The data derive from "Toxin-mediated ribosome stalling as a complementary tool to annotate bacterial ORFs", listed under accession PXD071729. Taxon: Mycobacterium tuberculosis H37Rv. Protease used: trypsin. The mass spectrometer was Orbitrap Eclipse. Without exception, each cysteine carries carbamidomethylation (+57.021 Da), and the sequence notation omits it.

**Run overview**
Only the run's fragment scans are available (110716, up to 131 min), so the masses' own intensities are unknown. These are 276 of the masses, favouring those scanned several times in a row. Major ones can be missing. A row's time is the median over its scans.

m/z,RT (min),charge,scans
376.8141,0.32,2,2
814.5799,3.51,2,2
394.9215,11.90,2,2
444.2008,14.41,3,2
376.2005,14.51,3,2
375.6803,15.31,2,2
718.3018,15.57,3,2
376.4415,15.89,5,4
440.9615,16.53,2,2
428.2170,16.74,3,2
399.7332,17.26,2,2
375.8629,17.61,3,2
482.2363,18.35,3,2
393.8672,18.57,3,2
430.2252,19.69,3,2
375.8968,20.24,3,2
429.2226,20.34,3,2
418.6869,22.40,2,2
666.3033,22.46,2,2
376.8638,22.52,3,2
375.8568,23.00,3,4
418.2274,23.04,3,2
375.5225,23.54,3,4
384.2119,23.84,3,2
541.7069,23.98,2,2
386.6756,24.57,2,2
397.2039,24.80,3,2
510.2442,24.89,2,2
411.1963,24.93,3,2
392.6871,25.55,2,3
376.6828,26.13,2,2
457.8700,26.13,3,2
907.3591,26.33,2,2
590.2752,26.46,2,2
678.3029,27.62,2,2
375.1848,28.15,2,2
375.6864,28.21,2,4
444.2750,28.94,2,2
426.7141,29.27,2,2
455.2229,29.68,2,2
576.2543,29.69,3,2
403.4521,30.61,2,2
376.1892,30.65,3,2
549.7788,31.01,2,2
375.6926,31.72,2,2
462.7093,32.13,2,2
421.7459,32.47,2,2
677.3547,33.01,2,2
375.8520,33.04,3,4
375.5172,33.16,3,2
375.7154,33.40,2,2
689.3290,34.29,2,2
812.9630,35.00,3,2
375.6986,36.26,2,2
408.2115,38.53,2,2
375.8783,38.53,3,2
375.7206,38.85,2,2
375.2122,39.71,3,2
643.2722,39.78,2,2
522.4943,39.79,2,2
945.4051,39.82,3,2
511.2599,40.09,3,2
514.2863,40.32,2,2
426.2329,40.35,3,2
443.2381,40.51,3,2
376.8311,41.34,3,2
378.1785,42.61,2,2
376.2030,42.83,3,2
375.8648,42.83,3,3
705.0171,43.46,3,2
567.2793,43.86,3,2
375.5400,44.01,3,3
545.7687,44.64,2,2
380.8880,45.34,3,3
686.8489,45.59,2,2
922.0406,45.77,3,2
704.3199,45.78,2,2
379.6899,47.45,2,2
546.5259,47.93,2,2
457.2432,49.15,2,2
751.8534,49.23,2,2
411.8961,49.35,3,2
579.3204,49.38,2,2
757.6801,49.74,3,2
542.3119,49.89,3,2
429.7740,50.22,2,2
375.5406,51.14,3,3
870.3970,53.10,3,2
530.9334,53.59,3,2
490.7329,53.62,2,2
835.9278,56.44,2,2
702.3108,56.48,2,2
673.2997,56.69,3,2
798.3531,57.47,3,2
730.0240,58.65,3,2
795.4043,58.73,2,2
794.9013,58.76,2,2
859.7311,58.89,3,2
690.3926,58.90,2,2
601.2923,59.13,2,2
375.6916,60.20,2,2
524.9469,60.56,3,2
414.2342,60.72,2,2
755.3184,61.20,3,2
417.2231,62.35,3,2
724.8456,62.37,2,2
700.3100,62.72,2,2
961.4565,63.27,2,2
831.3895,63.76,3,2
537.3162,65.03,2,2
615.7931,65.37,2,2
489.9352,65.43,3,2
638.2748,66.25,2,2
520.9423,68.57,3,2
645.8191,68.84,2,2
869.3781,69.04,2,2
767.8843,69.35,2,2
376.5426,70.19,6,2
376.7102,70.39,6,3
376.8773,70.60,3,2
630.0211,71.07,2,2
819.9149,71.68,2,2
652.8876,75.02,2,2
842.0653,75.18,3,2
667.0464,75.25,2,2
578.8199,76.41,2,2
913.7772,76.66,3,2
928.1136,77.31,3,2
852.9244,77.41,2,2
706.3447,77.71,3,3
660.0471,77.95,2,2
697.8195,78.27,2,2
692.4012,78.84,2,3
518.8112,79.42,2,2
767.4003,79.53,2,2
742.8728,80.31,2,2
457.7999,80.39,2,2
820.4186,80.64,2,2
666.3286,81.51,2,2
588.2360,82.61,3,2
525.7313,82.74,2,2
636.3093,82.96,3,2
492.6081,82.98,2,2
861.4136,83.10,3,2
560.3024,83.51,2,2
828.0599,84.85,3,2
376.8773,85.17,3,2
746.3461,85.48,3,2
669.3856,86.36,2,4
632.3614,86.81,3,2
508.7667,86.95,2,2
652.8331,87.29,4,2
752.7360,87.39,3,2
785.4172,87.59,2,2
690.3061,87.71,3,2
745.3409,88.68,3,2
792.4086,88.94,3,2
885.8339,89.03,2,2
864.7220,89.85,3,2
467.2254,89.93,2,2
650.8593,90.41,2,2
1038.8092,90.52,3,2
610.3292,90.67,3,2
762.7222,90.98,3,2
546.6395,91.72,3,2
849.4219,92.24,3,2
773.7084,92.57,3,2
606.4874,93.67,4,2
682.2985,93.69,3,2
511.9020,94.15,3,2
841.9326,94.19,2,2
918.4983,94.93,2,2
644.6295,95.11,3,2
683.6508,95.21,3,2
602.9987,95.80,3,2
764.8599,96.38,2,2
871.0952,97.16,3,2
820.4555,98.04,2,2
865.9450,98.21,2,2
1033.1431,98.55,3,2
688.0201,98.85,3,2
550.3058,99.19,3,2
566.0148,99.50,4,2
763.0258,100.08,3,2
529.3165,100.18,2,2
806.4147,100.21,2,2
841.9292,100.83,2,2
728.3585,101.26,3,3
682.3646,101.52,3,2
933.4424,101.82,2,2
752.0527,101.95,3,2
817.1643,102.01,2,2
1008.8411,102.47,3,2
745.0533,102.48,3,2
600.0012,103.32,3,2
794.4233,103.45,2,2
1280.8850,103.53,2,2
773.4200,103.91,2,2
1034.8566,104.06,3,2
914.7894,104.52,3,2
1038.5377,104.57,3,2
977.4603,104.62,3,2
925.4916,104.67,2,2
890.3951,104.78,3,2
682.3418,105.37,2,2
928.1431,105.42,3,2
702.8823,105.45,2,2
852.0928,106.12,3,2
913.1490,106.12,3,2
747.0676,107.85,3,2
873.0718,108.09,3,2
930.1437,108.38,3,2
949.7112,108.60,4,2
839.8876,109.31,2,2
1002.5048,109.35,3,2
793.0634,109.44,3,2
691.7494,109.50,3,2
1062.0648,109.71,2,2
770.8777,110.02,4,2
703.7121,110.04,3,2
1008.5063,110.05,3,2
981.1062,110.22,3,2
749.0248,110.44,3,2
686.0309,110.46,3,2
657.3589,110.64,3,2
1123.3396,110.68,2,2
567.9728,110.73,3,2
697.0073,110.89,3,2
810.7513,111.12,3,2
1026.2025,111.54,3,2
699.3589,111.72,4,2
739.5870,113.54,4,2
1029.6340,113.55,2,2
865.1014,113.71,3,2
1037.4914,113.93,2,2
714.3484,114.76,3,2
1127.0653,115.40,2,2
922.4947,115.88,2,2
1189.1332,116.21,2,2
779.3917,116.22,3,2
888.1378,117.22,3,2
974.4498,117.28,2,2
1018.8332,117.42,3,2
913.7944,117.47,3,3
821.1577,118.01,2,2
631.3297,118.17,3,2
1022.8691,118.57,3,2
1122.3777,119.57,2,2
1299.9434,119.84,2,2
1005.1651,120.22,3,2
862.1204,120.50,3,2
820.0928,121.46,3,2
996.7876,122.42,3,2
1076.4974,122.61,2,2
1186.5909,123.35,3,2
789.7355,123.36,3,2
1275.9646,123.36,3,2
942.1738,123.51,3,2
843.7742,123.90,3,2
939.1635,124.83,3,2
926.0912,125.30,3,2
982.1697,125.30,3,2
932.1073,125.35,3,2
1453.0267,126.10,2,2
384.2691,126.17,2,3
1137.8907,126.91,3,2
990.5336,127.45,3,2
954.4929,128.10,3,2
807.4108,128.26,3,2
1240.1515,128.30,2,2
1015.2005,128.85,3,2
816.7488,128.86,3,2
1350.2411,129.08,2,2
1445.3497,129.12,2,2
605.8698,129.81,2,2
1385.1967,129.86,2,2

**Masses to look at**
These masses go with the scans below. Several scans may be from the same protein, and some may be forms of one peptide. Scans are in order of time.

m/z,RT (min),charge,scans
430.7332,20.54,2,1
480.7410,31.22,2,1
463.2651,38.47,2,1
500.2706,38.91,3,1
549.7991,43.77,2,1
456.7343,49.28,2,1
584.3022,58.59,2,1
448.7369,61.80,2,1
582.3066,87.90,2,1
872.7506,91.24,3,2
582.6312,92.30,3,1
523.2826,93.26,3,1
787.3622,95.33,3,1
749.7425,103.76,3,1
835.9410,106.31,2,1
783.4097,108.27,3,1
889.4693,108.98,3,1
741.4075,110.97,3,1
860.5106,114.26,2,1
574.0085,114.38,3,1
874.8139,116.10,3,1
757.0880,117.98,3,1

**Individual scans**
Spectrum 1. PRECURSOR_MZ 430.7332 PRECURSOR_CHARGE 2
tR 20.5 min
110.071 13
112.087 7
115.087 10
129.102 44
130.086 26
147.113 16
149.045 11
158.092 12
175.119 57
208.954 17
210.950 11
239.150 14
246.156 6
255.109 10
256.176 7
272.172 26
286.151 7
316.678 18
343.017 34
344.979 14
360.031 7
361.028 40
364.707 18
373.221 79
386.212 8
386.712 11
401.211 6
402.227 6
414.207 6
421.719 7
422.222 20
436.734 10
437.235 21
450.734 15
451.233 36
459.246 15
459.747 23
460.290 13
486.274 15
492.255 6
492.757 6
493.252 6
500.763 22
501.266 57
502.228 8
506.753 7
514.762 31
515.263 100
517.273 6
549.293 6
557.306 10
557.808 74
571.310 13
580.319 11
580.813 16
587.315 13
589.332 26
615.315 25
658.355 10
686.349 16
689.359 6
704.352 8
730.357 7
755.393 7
Annotation: {"112.087": "imm(R-NH3)", "158.092": "y1-NH3", "175.119": "y1", "246.156": "y2", "255.109": "b2-NH3", "364.707": "y6-NH3++", "373.221": "y6++", "422.222": "precursor-NH3++", "460.290": "y4", "502.228": "b4", "587.315": "a5", "589.332": "y5", "615.315": "b5", "658.355": "a6", "686.349": "b6"}
Leading candidate: DRETLAR
Est. probability: 0.99
Source protein: 2-oxoglutarate oxidoreductase subunit KorA (korA, O53182)

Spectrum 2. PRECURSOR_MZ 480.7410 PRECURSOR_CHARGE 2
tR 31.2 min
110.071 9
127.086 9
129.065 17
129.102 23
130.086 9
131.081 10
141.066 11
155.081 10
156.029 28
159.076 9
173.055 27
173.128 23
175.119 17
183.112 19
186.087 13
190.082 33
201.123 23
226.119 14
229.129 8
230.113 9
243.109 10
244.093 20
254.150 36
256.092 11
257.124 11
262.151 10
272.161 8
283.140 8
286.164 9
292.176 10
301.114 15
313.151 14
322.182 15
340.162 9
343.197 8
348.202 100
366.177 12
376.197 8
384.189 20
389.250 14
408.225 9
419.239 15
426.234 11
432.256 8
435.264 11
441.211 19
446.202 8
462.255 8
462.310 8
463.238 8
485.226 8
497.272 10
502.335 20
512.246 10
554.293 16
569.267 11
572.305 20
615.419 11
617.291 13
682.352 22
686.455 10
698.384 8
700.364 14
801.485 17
Annotation: {"173.055": "y2-NH3", "173.128": "a2", "183.112": "b2-H2O", "186.087": "int GAG", "190.082": "y2", "201.123": "b2", "230.113": "int SAA", "243.109": "y3-H2O", "244.093": "y3-NH3", "254.150": "b3-H2O", "257.124": "int AGAG", "272.161": "b3", "301.114": "y4-NH3", "343.197": "b4", "426.234": "b5-H2O", "446.202": "y6", "497.272": "b6-H2O", "554.293": "b7-H2O", "572.305": "b7", "682.352": "b9-H2O", "700.364": "b9"}
Leading candidate: LSAATAGAGANG
Est. probability: 0.99
Source protein: 2-oxoglutarate oxidoreductase subunit KorA (korA, O53182)
Likely interfering peptide: GTDALIGGKK, charge 2, m/z 480.28; its peaks: b2 159.076, y4 389.250, y5 502.335, y6 615.419, y7 686.455, y8 801.485

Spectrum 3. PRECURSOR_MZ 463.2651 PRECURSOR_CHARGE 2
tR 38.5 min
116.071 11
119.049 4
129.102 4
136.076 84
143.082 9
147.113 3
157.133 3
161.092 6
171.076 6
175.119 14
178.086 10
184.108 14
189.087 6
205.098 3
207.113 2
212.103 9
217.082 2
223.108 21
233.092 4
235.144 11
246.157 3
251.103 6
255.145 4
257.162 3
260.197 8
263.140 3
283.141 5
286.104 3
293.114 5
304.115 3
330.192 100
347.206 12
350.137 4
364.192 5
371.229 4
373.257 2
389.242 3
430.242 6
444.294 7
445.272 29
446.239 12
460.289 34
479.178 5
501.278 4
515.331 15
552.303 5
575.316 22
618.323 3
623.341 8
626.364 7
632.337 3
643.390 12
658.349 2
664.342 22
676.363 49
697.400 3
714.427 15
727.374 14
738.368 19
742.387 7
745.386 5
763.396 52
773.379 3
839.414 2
Annotation: {"129.102": "y1-H2O", "147.113": "y1", "184.108": "a3", "212.103": "b3", "255.145": "a4", "260.197": "y2", "283.141": "b4", "626.364": "y5-NH3", "643.390": "y5", "697.400": "y6-NH3", "714.427": "y6"}
Leading candidate: GPGAFHVLK
Est. probability: 0.90
Source protein: Uncharacterized protein (ERS027659_01826, A0A655A0Y1)
Likely interfering peptide: YSTDLTAR, charge 2, m/z 463.73; its peaks: y1 175.119, y2 246.157, b2 251.103, y3 347.206, y4 460.289, y5 575.316, y6 676.363, y7 763.396

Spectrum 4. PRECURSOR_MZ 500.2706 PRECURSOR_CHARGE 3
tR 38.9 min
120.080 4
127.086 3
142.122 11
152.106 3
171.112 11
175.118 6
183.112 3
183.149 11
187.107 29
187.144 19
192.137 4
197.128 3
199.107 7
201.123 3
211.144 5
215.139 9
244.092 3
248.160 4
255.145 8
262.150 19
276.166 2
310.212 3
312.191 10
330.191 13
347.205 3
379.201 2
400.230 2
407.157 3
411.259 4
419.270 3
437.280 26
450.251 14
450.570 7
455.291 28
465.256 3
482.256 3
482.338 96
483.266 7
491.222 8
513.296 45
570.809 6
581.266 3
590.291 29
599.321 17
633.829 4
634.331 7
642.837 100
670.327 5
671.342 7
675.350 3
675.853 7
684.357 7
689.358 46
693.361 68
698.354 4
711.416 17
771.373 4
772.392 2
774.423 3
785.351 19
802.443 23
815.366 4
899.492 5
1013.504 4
Annotation: {"175.118": "y1", "187.144": "a2", "197.128": "b2-H2O", "215.139": "b2", "255.145": "y2-NH3", "347.205": "y7-H2O++", "400.230": "y4", "483.266": "y5-H2O", "513.296": "y10++", "570.809": "y11++", "599.321": "y12++", "633.829": "y13-H2O++", "642.837": "y13++", "684.357": "y14-H2O++", "693.361": "y14++", "711.416": "y7"}
Leading candidate: ITSGDGTRPLTGAPR
Est. probability: 0.99
Source protein: RNA helicase (rhlE, O05855)
Likely interfering peptide: TPIVVNDSR, charge 2, m/z 500.77; its peaks: b2 199.107, y2 262.150, b3 312.191, b4 411.259, y4 491.222, y5 590.291, y6 689.358, y7 802.443, y8 899.492

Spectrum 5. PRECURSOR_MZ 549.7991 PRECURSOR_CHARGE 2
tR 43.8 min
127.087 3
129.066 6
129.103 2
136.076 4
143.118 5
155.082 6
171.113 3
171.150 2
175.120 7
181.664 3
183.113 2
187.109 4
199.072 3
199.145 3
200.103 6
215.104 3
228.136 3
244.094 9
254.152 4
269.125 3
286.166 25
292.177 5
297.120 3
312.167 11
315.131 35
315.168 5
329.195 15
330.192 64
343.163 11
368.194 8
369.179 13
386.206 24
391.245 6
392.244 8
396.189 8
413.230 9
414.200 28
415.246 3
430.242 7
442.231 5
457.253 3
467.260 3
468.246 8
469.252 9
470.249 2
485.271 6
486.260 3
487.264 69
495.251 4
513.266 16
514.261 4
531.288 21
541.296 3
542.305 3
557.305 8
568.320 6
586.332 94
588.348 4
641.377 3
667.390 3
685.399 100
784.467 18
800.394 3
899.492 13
Annotation: {"127.087": "int PG-CO", "129.066": "b2", "155.082": "int PG", "171.150": "int VV-CO", "175.120": "y1", "187.109": "int DV-CO", "199.145": "int VV", "200.103": "b3", "215.104": "int DV", "244.094": "int GAD", "297.120": "b4-H2O", "312.167": "y3-NH3", "315.131": "b4", "329.195": "y3", "343.163": "int GADV", "386.206": "a5", "396.189": "b5-H2O", "414.200": "b5", "430.242": "y4", "469.252": "y5-H2O", "485.271": "a6", "487.264": "y5", "513.266": "b6", "568.320": "y6-H2O", "586.332": "y6", "667.390": "y7-H2O", "685.399": "y7", "784.467": "y8", "899.492": "y9"}
Leading candidate: AGADVVVGTPGR
Est. probability: 0.99
Source protein: RNA helicase (rhlE, O05855)

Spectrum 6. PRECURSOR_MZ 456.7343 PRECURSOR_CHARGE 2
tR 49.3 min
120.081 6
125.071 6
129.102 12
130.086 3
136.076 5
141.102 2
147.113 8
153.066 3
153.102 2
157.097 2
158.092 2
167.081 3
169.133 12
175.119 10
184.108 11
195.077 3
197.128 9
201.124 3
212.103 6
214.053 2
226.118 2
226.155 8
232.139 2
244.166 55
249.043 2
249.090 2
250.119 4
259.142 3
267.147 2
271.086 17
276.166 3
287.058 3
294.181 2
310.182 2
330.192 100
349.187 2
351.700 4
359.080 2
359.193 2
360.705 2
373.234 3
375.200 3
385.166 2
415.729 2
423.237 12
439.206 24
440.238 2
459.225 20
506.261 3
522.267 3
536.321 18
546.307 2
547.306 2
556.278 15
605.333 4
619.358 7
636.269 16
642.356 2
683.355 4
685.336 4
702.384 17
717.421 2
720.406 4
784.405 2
Annotation: {"120.081": "imm(F)", "158.092": "y1-NH3", "175.119": "y1", "212.103": "b3-H2O", "259.142": "y2-NH3", "276.166": "y2", "423.237": "y3", "536.321": "y4", "619.358": "y5-CH4SO", "683.355": "y5", "720.406": "y6-CH4SO", "784.405": "y6"}
Leading candidate: GATM[Oxidation]IFTR
Est. probability: 0.90
Source protein: RNA helicase (rhlE, O05855)
Likely interfering peptide: NPPVFDPK, charge 2, m/z 457.24; its peaks: y1 147.113, y2 244.166, y3 359.193, y4 506.261, y5 605.333, y6 702.384

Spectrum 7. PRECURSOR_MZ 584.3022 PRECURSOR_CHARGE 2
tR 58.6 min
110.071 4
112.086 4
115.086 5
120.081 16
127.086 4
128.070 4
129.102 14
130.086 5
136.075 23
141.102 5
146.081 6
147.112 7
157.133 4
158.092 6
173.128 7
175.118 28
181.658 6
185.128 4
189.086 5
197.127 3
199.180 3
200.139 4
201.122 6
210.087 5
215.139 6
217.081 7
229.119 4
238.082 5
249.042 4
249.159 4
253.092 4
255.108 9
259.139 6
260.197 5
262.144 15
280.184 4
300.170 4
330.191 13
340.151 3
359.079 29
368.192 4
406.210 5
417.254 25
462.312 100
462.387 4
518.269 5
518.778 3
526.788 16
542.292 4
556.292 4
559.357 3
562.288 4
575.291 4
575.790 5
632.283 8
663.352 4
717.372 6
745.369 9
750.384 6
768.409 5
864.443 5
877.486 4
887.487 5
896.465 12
Annotation: {"112.086": "imm(R-NH3)", "120.081": "imm(F)", "158.092": "y1-NH3", "175.118": "y1", "255.108": "b2-NH3", "259.139": "y2-NH3", "406.210": "y3-NH3", "518.269": "y9-NH3++", "526.788": "y9++", "575.291": "precursor-H2O++", "575.790": "precursor-NH3++", "632.283": "b6", "717.372": "a7", "745.369": "b7", "768.409": "y6", "896.465": "y8"}
Leading candidate: DRGATMIFTR
Est. probability: 0.99
Source protein: RNA helicase (rhlE, O05855)

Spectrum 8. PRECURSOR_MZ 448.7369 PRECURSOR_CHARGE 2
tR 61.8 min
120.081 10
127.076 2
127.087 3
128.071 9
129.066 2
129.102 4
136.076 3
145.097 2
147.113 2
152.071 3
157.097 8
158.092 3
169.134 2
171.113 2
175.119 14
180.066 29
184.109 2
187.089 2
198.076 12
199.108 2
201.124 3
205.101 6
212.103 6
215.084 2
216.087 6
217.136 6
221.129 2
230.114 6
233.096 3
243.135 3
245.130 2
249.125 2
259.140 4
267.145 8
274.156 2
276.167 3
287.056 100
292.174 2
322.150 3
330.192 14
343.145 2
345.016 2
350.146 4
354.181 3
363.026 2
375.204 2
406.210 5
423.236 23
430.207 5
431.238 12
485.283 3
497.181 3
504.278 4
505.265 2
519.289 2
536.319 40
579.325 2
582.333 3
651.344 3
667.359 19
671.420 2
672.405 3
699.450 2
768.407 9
Compared with scan 6, this peptide measures about 15.99 Da lighter. Shared peaks include that scan's y1, y2, y3 and y4. Shifted by that mass: that scan's y5 to 667.359, y6 to 768.407.
Annotation: {"120.081": "imm(F)", "129.066": "b2", "158.092": "y1-NH3", "175.119": "y1", "212.103": "b3-H2O", "230.114": "b3", "259.140": "y2-NH3", "276.167": "y2", "343.145": "b4-H2O", "406.210": "y3-NH3", "423.236": "y3", "519.289": "y4-NH3", "536.319": "y4", "667.359": "y5", "768.407": "y6"}
Leading candidate: GATMIFTR
Est. probability: 0.99
Source protein: RNA helicase (rhlE, O05855)

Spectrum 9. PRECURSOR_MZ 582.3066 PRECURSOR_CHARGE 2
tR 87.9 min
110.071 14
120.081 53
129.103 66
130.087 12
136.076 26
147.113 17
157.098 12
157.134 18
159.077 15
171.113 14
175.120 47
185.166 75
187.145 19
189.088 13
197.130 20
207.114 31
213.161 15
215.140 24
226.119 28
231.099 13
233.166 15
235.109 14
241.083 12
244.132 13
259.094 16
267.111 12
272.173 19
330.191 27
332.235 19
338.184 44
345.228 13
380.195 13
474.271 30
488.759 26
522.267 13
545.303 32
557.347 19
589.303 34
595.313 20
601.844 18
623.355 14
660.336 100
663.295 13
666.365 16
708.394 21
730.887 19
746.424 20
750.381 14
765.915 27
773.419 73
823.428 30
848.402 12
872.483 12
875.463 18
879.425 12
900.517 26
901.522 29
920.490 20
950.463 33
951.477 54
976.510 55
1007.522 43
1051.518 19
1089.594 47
Annotation: {"120.081": "imm(F)", "129.103": "a2", "157.098": "b2", "175.120": "y1", "226.119": "b3-H2O", "244.132": "b3", "345.228": "y3", "474.271": "y4", "589.303": "y5", "660.336": "y6", "773.419": "y7", "920.490": "y8", "1007.522": "y9"}
Leading candidate: GVSFLADEIGR
Est. probability: 0.99
Source protein: 2-oxoglutarate oxidoreductase subunit KorA (korA, O53182)
Likely interfering peptide: ASEEEILTEIRDSQK, charge 3, m/z 583.30; its peaks: y1 147.113, b2 159.077, y6 746.424, y7 875.463, y8 976.510, y9 1089.594

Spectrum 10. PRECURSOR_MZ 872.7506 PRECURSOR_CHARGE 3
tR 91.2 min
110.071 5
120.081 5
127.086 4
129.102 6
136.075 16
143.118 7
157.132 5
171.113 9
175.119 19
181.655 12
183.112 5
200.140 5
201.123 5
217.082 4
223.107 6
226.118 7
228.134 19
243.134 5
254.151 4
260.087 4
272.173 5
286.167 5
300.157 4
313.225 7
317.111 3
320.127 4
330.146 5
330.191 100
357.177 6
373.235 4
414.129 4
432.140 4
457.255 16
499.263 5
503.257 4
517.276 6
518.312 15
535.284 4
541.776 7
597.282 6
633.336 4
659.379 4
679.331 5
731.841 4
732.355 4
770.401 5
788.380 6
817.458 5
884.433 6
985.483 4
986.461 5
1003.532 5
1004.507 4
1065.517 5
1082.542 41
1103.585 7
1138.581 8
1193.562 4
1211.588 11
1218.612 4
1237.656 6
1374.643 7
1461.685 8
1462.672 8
Annotation: {"110.071": "imm(H)", "136.075": "imm(Y)", "143.118": "a2", "171.113": "b2", "175.119": "y1", "200.140": "a3", "228.134": "b3", "260.087": "int SGD", "300.157": "int GLE", "317.111": "int GSGD", "357.177": "int GGLE", "518.312": "y4", "541.776": "y9++", "597.282": "y10-H2O++", "633.336": "y5", "770.401": "y6", "884.433": "y7", "985.483": "y8", "1065.517": "y9-NH3", "1082.542": "y9", "1193.562": "y10-H2O", "1211.588": "y10", "1374.643": "y11", "1461.685": "y12"}
Leading candidate: IGGLEAANGSGDISYEPTNHDLMVR
Est. probability: 0.99
Source protein: 2-oxoglutarate oxidoreductase subunit KorA (korA, O53182)

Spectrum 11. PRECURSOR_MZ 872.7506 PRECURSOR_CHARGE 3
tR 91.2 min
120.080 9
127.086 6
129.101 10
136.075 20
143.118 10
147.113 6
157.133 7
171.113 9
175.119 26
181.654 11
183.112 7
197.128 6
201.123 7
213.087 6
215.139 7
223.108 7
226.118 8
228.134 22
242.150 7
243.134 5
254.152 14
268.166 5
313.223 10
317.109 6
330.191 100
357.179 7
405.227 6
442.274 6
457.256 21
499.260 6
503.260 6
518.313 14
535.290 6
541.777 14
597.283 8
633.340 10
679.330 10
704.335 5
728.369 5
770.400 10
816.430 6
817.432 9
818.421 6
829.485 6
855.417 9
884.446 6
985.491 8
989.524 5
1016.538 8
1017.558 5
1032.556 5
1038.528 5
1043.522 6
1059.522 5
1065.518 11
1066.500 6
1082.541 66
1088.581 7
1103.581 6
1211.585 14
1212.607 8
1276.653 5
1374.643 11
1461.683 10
The same precursor as scan 10 and at about the same time. Recurring here: that scan's y6, y7, y8, y9, y9++, y10, y11 and y12.
Annotation: {"136.075": "imm(Y)", "143.118": "a2", "171.113": "b2", "175.119": "y1", "228.134": "b3", "317.109": "int GSGD", "357.179": "int GGLE", "405.227": "y3", "518.313": "y4", "541.777": "y9++", "597.283": "y10-H2O++", "633.340": "y5", "770.400": "y6", "884.446": "y7", "985.491": "y8", "1065.518": "y9-NH3", "1082.541": "y9", "1211.585": "y10", "1374.643": "y11", "1461.683": "y12"}
Leading candidate: IGGLEAANGSGDISYEPTNHDLMVR
Est. probability: 0.99
Source protein: 2-oxoglutarate oxidoreductase subunit KorA (korA, O53182)

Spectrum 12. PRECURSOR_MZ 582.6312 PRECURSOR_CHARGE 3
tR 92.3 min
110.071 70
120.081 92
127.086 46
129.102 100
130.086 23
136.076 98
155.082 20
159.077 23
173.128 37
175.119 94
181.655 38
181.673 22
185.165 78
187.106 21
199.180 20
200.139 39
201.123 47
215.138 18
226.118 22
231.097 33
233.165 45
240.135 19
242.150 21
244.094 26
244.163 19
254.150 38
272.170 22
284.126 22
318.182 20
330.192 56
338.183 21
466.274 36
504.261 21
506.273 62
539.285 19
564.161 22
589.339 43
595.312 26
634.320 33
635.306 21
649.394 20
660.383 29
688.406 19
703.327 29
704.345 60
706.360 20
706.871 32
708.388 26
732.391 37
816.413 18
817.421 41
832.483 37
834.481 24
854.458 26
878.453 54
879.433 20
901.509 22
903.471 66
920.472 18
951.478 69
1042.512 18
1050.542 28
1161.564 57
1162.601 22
Annotation: {"110.071": "imm(H)", "120.081": "imm(F)", "136.076": "imm(Y)", "175.119": "y1", "284.126": "int PGE", "504.261": "y8++", "506.273": "y4", "634.320": "y5", "704.345": "int PFQPYA", "878.453": "y7", "1161.564": "y10"}
Leading candidate: HTFAKPGEPFQPYAR
Est. probability: 0.90
Source protein: 2-oxoglutarate oxidoreductase subunit KorA (korA, O53182)

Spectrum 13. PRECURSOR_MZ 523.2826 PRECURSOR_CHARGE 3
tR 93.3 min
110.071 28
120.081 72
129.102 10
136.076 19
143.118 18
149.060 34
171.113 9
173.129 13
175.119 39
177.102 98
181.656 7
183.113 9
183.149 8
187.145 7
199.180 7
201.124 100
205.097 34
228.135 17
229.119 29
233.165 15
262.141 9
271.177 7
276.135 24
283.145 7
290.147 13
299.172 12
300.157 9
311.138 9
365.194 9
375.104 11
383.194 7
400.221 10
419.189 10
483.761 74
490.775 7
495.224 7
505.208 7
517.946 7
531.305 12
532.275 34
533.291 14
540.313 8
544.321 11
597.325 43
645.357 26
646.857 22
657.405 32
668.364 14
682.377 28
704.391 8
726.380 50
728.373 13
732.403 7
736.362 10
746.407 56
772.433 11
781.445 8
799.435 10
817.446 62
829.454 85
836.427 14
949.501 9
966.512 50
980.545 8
Annotation: {"110.071": "imm(H)", "120.081": "imm(F)", "143.118": "int AV-CO", "171.113": "int AV", "175.119": "y1", "177.102": "a2", "201.124": "int DL-CO", "205.097": "b2", "228.135": "int AVG", "229.119": "int DL", "276.135": "b3", "299.172": "int LGQ", "365.194": "int GAVH", "483.761": "y9++", "532.275": "b12-H2O++", "533.291": "y10++", "544.321": "y5", "597.325": "y12++", "646.857": "y13++", "657.405": "y6", "682.377": "y14++", "772.433": "y7", "829.454": "y8", "966.512": "y9"}
Leading candidate: GFAVGAVHGDLGQLAR
Est. probability: 0.99
Source protein: RNA helicase (rhlE, O05855)

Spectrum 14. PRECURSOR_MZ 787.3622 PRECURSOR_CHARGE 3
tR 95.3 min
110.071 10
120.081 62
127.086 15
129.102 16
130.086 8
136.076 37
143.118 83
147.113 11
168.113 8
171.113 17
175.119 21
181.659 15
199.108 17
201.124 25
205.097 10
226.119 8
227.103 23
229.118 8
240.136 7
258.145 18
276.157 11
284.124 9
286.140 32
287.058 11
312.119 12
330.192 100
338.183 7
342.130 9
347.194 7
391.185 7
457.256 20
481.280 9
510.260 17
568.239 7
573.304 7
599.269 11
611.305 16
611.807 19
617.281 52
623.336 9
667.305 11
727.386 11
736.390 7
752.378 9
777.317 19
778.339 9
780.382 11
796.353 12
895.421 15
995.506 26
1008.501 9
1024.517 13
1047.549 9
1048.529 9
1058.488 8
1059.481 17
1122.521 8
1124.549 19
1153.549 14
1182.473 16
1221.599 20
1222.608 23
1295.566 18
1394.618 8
Annotation: {"110.071": "imm(H)", "129.102": "y1-H2O", "130.086": "y1-NH3", "136.076": "imm(Y)", "143.118": "a2", "147.113": "y1", "171.113": "b2", "258.145": "a3", "276.157": "y2", "286.140": "b3", "338.183": "int VTH", "342.130": "int PED", "391.185": "y3", "599.269": "y5-H2O", "617.281": "y5", "777.317": "y6", "1182.473": "y9", "1295.566": "y10", "1394.618": "y11"}
Leading candidate: GIDIDDVTHVINYQCPEDEK
Est. probability: 0.99
Source protein: RNA helicase (rhlE, O05855)

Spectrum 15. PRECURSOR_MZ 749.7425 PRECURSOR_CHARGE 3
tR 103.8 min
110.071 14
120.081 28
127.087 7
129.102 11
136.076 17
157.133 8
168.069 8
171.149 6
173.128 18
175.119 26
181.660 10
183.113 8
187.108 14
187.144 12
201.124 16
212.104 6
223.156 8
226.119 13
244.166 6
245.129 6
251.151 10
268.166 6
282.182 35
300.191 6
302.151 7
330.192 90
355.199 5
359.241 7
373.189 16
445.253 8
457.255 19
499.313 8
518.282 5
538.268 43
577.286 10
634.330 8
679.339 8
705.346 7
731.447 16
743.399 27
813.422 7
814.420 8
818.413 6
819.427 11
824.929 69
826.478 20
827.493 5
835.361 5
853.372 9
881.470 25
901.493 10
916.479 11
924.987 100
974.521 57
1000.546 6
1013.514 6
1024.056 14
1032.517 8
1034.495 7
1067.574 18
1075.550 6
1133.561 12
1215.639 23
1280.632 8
Annotation: {"136.076": "imm(Y)", "173.128": "a2", "175.119": "y1", "183.113": "b2-H2O", "187.108": "int SV", "201.124": "b2", "226.119": "int PQ", "282.182": "b3-H2O", "300.191": "b3", "359.241": "y3", "743.399": "y13++", "824.929": "y14++", "826.478": "y7", "881.470": "y15++", "916.479": "y16-NH3++", "924.987": "y16++", "974.521": "y17++", "1024.056": "y18++", "1067.574": "y19++", "1215.639": "y10"}
Leading candidate: LSVVSIYGGRPYEPQIEALR
Est. probability: 0.99
Source protein: RNA helicase (rhlE, O05855)

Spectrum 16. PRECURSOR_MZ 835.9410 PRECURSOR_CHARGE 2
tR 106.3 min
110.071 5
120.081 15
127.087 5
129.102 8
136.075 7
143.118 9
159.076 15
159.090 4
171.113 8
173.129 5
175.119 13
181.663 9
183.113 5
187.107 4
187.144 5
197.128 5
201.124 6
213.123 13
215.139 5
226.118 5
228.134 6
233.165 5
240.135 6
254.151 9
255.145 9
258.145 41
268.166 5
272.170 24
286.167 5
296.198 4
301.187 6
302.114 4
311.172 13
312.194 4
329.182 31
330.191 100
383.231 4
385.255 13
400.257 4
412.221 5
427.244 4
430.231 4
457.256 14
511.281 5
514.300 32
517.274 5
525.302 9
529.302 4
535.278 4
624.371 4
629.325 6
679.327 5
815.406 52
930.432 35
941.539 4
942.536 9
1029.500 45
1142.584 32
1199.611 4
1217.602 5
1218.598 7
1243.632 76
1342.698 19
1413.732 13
Annotation: {"143.118": "int VA-CO", "159.076": "b2", "159.090": "imm(W)", "171.113": "int VA", "173.129": "int VT-CO", "175.119": "y1", "183.113": "int VT-H2O", "187.144": "int TL-CO", "197.128": "int TL-H2O", "201.124": "int VT", "215.139": "int TL", "228.134": "int GVA", "240.135": "b3-H2O", "255.145": "y2-NH3", "258.145": "b3", "272.170": "y2", "301.187": "a4", "302.114": "int DW", "311.172": "b4-H2O", "329.182": "b4", "385.255": "y3", "511.281": "b6-H2O", "514.300": "y4", "529.302": "b6", "624.371": "b7-H2O", "629.325": "y5", "815.406": "y6", "930.432": "y7", "1029.500": "y8", "1142.584": "y9", "1243.632": "y10", "1342.698": "y11", "1413.732": "y12"}
Leading candidate: TGVAVTLVDWDELPR
Est. probability: 0.99
Source protein: RNA helicase (rhlE, O05855)

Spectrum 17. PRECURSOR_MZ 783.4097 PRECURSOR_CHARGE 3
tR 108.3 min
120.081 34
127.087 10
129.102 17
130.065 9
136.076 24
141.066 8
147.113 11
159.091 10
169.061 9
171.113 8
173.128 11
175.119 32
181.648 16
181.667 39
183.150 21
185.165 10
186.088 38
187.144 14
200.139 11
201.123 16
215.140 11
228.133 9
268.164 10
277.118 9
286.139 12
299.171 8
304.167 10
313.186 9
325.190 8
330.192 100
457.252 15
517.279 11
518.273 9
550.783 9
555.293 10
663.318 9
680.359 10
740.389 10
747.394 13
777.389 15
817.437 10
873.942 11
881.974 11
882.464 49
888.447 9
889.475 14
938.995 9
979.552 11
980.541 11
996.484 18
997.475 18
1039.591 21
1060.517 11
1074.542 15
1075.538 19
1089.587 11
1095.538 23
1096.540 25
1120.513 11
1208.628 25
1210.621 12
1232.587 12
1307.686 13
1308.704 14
Annotation: {"120.081": "imm(F)", "169.061": "b2-NH3", "175.119": "y1", "186.088": "b2", "228.133": "int LGG", "268.164": "int PLG", "286.139": "int IGD", "299.171": "b3", "555.293": "int PLGGMV", "680.359": "y5", "777.389": "y6-H2O", "881.974": "y16++", "996.484": "y8", "1095.538": "y9", "1096.540": "y9 isotope", "1208.628": "y10", "1307.686": "y11"}
Leading candidate: ANIGDLPLGGMVIVNSDEFTKR isolated at M+2
Est. probability: 0.90
Source protein: 2-oxoglutarate oxidoreductase subunit KorA (korA, O53182)

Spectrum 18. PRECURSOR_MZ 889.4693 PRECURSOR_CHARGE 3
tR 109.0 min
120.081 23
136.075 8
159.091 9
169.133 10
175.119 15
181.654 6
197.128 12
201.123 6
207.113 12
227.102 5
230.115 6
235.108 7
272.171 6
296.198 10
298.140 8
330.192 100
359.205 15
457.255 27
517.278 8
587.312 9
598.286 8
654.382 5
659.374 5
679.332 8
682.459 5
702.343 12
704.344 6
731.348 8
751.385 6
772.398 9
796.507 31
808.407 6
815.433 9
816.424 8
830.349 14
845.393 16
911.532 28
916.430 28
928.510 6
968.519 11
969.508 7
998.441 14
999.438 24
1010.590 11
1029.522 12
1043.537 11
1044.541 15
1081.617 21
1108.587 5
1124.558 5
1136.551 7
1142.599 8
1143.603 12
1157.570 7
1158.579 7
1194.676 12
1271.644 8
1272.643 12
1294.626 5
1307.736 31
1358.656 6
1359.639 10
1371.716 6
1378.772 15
Annotation: {"136.075": "imm(Y)", "159.091": "imm(W)", "175.119": "y1", "654.382": "b12++", "731.348": "y6", "772.398": "b7", "845.393": "y7", "916.430": "y8", "968.519": "b9", "1029.522": "y9", "1081.617": "b10", "1157.570": "y11", "1158.579": "y11 isotope", "1194.676": "b11", "1359.639": "y13"}
Leading candidate: IAVSYHTPVILLSDGAIANGSEPWR
Est. probability: 0.90
Source protein: 2-oxoglutarate oxidoreductase subunit KorA (korA, O53182)
Likely interfering peptide: YAASHDGQPAPVVVEVDLLDLDSPR, charge 3, m/z 888.45; its peaks: b2 235.108, y2 272.171, y3 359.205, y5 587.312, y6 702.343, y8 928.510, y9 1043.537, y10 1142.599, y11 1271.644

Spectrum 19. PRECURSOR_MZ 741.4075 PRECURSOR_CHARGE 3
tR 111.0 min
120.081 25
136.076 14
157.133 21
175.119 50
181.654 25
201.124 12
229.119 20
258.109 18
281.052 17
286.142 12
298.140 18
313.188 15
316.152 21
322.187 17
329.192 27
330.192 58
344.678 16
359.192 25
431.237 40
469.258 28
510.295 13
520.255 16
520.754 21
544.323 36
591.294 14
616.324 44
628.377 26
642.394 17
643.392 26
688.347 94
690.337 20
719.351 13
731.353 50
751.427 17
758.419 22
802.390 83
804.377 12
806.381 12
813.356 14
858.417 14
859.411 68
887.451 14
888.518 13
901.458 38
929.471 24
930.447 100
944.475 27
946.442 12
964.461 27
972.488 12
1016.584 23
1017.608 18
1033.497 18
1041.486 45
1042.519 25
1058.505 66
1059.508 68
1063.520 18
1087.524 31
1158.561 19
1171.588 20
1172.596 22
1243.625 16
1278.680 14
Annotation: {"157.133": "a2", "175.119": "y1", "286.142": "int LDG", "313.188": "b3", "431.237": "y4", "510.295": "int PLALD", "544.323": "y5", "643.392": "y6", "751.427": "b7-H2O", "758.419": "y7", "887.451": "y8", "944.475": "y9", "1041.486": "y10-H2O", "1059.508": "y10", "1172.596": "y11", "1243.625": "y12"}
Leading candidate: AIQELTLPLALDGEDVIGQAR
Est. probability: 0.99
Source protein: RNA helicase (rhlE, O05855)

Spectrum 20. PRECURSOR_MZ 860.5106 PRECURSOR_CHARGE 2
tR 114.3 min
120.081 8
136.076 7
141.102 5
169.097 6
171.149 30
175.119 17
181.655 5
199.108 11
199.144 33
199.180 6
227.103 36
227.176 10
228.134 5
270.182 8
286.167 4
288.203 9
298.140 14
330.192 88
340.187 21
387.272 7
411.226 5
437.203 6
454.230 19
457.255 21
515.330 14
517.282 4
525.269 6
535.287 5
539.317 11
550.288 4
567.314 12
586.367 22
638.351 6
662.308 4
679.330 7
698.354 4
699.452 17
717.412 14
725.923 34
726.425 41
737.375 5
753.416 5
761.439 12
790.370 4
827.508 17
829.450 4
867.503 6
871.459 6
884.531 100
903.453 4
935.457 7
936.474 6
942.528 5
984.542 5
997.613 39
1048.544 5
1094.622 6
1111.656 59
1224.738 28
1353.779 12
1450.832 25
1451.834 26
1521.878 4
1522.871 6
Annotation: {"141.102": "int AP-CO", "169.097": "int AP", "171.149": "a2", "175.119": "y1", "199.108": "int PE-CO", "199.144": "b2", "227.103": "int PE", "228.134": "int LN", "270.182": "b3", "288.203": "y2", "298.140": "int APE", "340.187": "int PEL", "387.272": "y3", "411.226": "int APEL", "454.230": "int PELN", "515.330": "y4", "567.314": "int PELNL", "586.367": "y5", "699.452": "y6", "717.412": "y13-NH3++", "725.923": "y13++", "726.425": "y13++ isotope", "761.439": "y14++", "827.508": "y7", "867.503": "y8-NH3", "884.531": "y8", "997.613": "y9", "1094.622": "y10-NH3", "1111.656": "y10", "1224.738": "y11", "1353.779": "y12", "1450.832": "y13", "1451.834": "y13 isotope", "1521.878": "y14", "1522.871": "y14 isotope"}
Leading candidate: VVAPELNLGQLAQVLR
Est. probability: 0.99
Source protein: 2-oxoglutarate oxidoreductase subunit KorA (korA, O53182)

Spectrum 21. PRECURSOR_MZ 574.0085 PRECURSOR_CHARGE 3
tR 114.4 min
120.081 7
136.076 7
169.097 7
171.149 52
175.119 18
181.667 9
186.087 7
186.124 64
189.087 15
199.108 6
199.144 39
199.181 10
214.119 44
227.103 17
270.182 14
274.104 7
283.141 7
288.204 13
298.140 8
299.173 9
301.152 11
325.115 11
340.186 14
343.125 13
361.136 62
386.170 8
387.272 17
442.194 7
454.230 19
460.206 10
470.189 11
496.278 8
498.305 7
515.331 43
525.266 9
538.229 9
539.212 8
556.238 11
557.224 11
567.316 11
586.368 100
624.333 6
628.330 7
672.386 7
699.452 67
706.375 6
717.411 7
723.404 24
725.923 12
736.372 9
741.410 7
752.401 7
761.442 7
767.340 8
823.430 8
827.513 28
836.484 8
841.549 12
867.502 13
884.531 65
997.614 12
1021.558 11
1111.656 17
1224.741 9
The same neutral mass as scan 20, at another charge and at about the same time. Recurring here: scan 20's y6, y7, y8, y9, y10, y11, y13++ and y14++.
Annotation: {"169.097": "int AP", "171.149": "a2", "175.119": "y1", "186.087": "int GQ", "199.108": "int PE-CO", "199.144": "b2", "227.103": "int PE", "270.182": "b3", "288.204": "y2", "298.140": "int APE", "299.173": "int LGQ", "340.186": "int PEL", "387.272": "y3", "454.230": "int PELN", "496.278": "b5", "498.305": "y4-NH3", "515.331": "y4", "567.316": "int PELNL", "586.368": "y5", "624.333": "int PELNLG", "699.452": "y6", "706.375": "b7-NH3", "717.411": "y13-NH3++", "723.404": "b7", "725.923": "y13++", "761.442": "y14++", "827.513": "y7", "836.484": "b8", "867.502": "y8-NH3", "884.531": "y8", "997.614": "y9", "1111.656": "y10", "1224.741": "y11"}
Leading candidate: VVAPELNLGQLAQVLR
Est. probability: 0.99
Source protein: 2-oxoglutarate oxidoreductase subunit KorA (korA, O53182)

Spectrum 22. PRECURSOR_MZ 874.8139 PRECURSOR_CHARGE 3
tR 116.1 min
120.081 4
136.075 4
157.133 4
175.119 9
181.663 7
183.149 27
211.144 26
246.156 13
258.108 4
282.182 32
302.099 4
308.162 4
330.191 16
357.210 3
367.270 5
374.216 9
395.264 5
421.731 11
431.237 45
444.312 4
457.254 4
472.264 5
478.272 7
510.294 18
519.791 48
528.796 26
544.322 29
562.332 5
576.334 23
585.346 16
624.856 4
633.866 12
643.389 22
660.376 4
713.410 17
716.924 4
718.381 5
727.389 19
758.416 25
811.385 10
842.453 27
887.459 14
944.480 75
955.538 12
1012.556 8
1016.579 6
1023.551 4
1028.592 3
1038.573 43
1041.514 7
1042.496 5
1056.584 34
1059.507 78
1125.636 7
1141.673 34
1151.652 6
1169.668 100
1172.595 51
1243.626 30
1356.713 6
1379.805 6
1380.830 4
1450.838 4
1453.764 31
Against scan 19, the neutral mass is about 400.22 Da heavier. The peaks in common include scan 19's y5, y6, y7, y8, y9, y10, y11 and y12. Shifted by that mass: that scan's b3 to 713.410 (b6 here).
Annotation: {"120.081": "imm(F)", "175.119": "y1", "183.149": "int LP-CO", "211.144": "int LP", "246.156": "y2", "258.108": "int QE", "282.182": "int PLA", "302.099": "int DGE", "357.210": "b6++", "374.216": "y3", "395.264": "int LPLA", "421.731": "b7++", "431.237": "y4", "472.264": "b4", "478.272": "b8++", "510.294": "int PLALD", "519.791": "b9-H2O++", "528.796": "b9++", "544.322": "y5", "576.334": "b10-H2O++", "585.346": "b5", "624.856": "b11-H2O++", "633.866": "b11++", "643.389": "y6", "713.410": "b6", "716.924": "b13-H2O++", "718.381": "y14-H2O++", "727.389": "y14++", "758.416": "y7", "842.453": "b7", "887.459": "y8", "944.480": "y9", "955.538": "b8", "1028.592": "a9", "1038.573": "b9-H2O", "1056.584": "b9", "1059.507": "y10", "1141.673": "a10", "1151.652": "b10-H2O", "1169.668": "b10", "1172.595": "y11", "1243.626": "y12", "1356.713": "y13", "1379.805": "b12", "1450.838": "b13", "1453.764": "y14"}
Leading candidate: RPFAIQELTLPLALDGEDVIGQAR
Est. probability: 0.99
Source protein: RNA helicase (rhlE, O05855)

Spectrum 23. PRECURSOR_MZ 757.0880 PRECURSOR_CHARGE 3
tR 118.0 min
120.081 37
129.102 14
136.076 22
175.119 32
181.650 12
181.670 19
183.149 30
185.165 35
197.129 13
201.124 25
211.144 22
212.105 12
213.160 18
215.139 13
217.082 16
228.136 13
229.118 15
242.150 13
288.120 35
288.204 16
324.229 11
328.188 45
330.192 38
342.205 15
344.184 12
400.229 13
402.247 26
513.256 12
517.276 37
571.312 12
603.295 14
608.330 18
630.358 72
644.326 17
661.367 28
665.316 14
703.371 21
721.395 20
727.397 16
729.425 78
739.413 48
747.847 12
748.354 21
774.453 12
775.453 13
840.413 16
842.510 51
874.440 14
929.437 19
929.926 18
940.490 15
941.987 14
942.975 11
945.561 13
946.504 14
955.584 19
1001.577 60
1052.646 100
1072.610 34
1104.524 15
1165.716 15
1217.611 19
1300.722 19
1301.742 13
Annotation: {"175.119": "y1", "217.082": "b2", "228.136": "int GLG", "242.150": "int ALG", "288.120": "b3", "324.229": "int LPL", "344.184": "int TEL", "402.247": "y3", "517.276": "y4", "571.312": "b6", "630.358": "y5", "727.397": "b8", "729.425": "y6", "842.510": "y7", "874.440": "b9", "1052.646": "y9", "1104.524": "b11", "1217.611": "b12"}
Leading candidate: SEALGLGVM[Oxidation]TELPLLVIDVQR
Est. probability: 0.99
Source protein: 2-oxoglutarate oxidoreductase subunit KorA (korA, O53182)
Likely interfering peptide: VLDLAGGLLPFELR, charge 2, m/z 756.94; its peaks: b2 213.160, y2 288.204, b3 328.188, y5 661.367, y6 774.453, y9 1001.577, y10 1072.610, y12 1300.722

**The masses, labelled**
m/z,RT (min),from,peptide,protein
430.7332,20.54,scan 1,DRETLAR,korA
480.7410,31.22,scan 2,LSAATAGAGANG,korA
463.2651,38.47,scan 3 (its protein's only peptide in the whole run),GPGAFHVLK,Uncharacterized protein (A0A655A0Y1) (rests on one peptide)
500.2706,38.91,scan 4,ITSGDGTRPLTGAPR,rhlE
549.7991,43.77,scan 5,AGADVVVGTPGR,rhlE
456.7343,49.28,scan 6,GATM[Oxidation]IFTR,rhlE
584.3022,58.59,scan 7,DRGATMIFTR,rhlE
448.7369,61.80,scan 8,GATMIFTR,rhlE
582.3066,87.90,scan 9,GVSFLADEIGR,korA
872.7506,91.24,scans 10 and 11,IGGLEAANGSGDISYEPTNHDLMVR,korA
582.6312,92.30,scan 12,HTFAKPGEPFQPYAR,korA
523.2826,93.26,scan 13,GFAVGAVHGDLGQLAR,rhlE
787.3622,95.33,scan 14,GIDIDDVTHVINYQCPEDEK,rhlE
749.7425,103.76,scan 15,LSVVSIYGGRPYEPQIEALR,rhlE
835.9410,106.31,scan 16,TGVAVTLVDWDELPR,rhlE
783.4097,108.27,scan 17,ANIGDLPLGGMVIVNSDEFTKR isolated at M+2,korA
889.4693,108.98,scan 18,IAVSYHTPVILLSDGAIANGSEPWR,korA
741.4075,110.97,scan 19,AIQELTLPLALDGEDVIGQAR,rhlE
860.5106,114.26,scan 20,VVAPELNLGQLAQVLR,korA
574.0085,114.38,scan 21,VVAPELNLGQLAQVLR,korA
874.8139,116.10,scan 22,RPFAIQELTLPLALDGEDVIGQAR,rhlE
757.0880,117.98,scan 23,SEALGLGVM[Oxidation]TELPLLVIDVQR,korA

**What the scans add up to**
- Scans 1, 2, 9, 10, 11, 12, 17, 18, 20, 21 and 23: 9 peptides of 2-oxoglutarate oxidoreductase subunit KorA (korA, O53182). These scans cover residues 111-132, 338-358, 408-432, 444-465, 479-503, 579-594, 609-619 and 642-653 of its 653 residues.
- Scans 4, 5, 6, 7, 8, 13, 14, 15, 16, 19 and 22: 10 peptides of RNA helicase (rhlE, O05855). These scans cover residues 32-55, 72-86, 127-158, 269-278, 294-309, 333-352 and 367-381 of its 527 residues.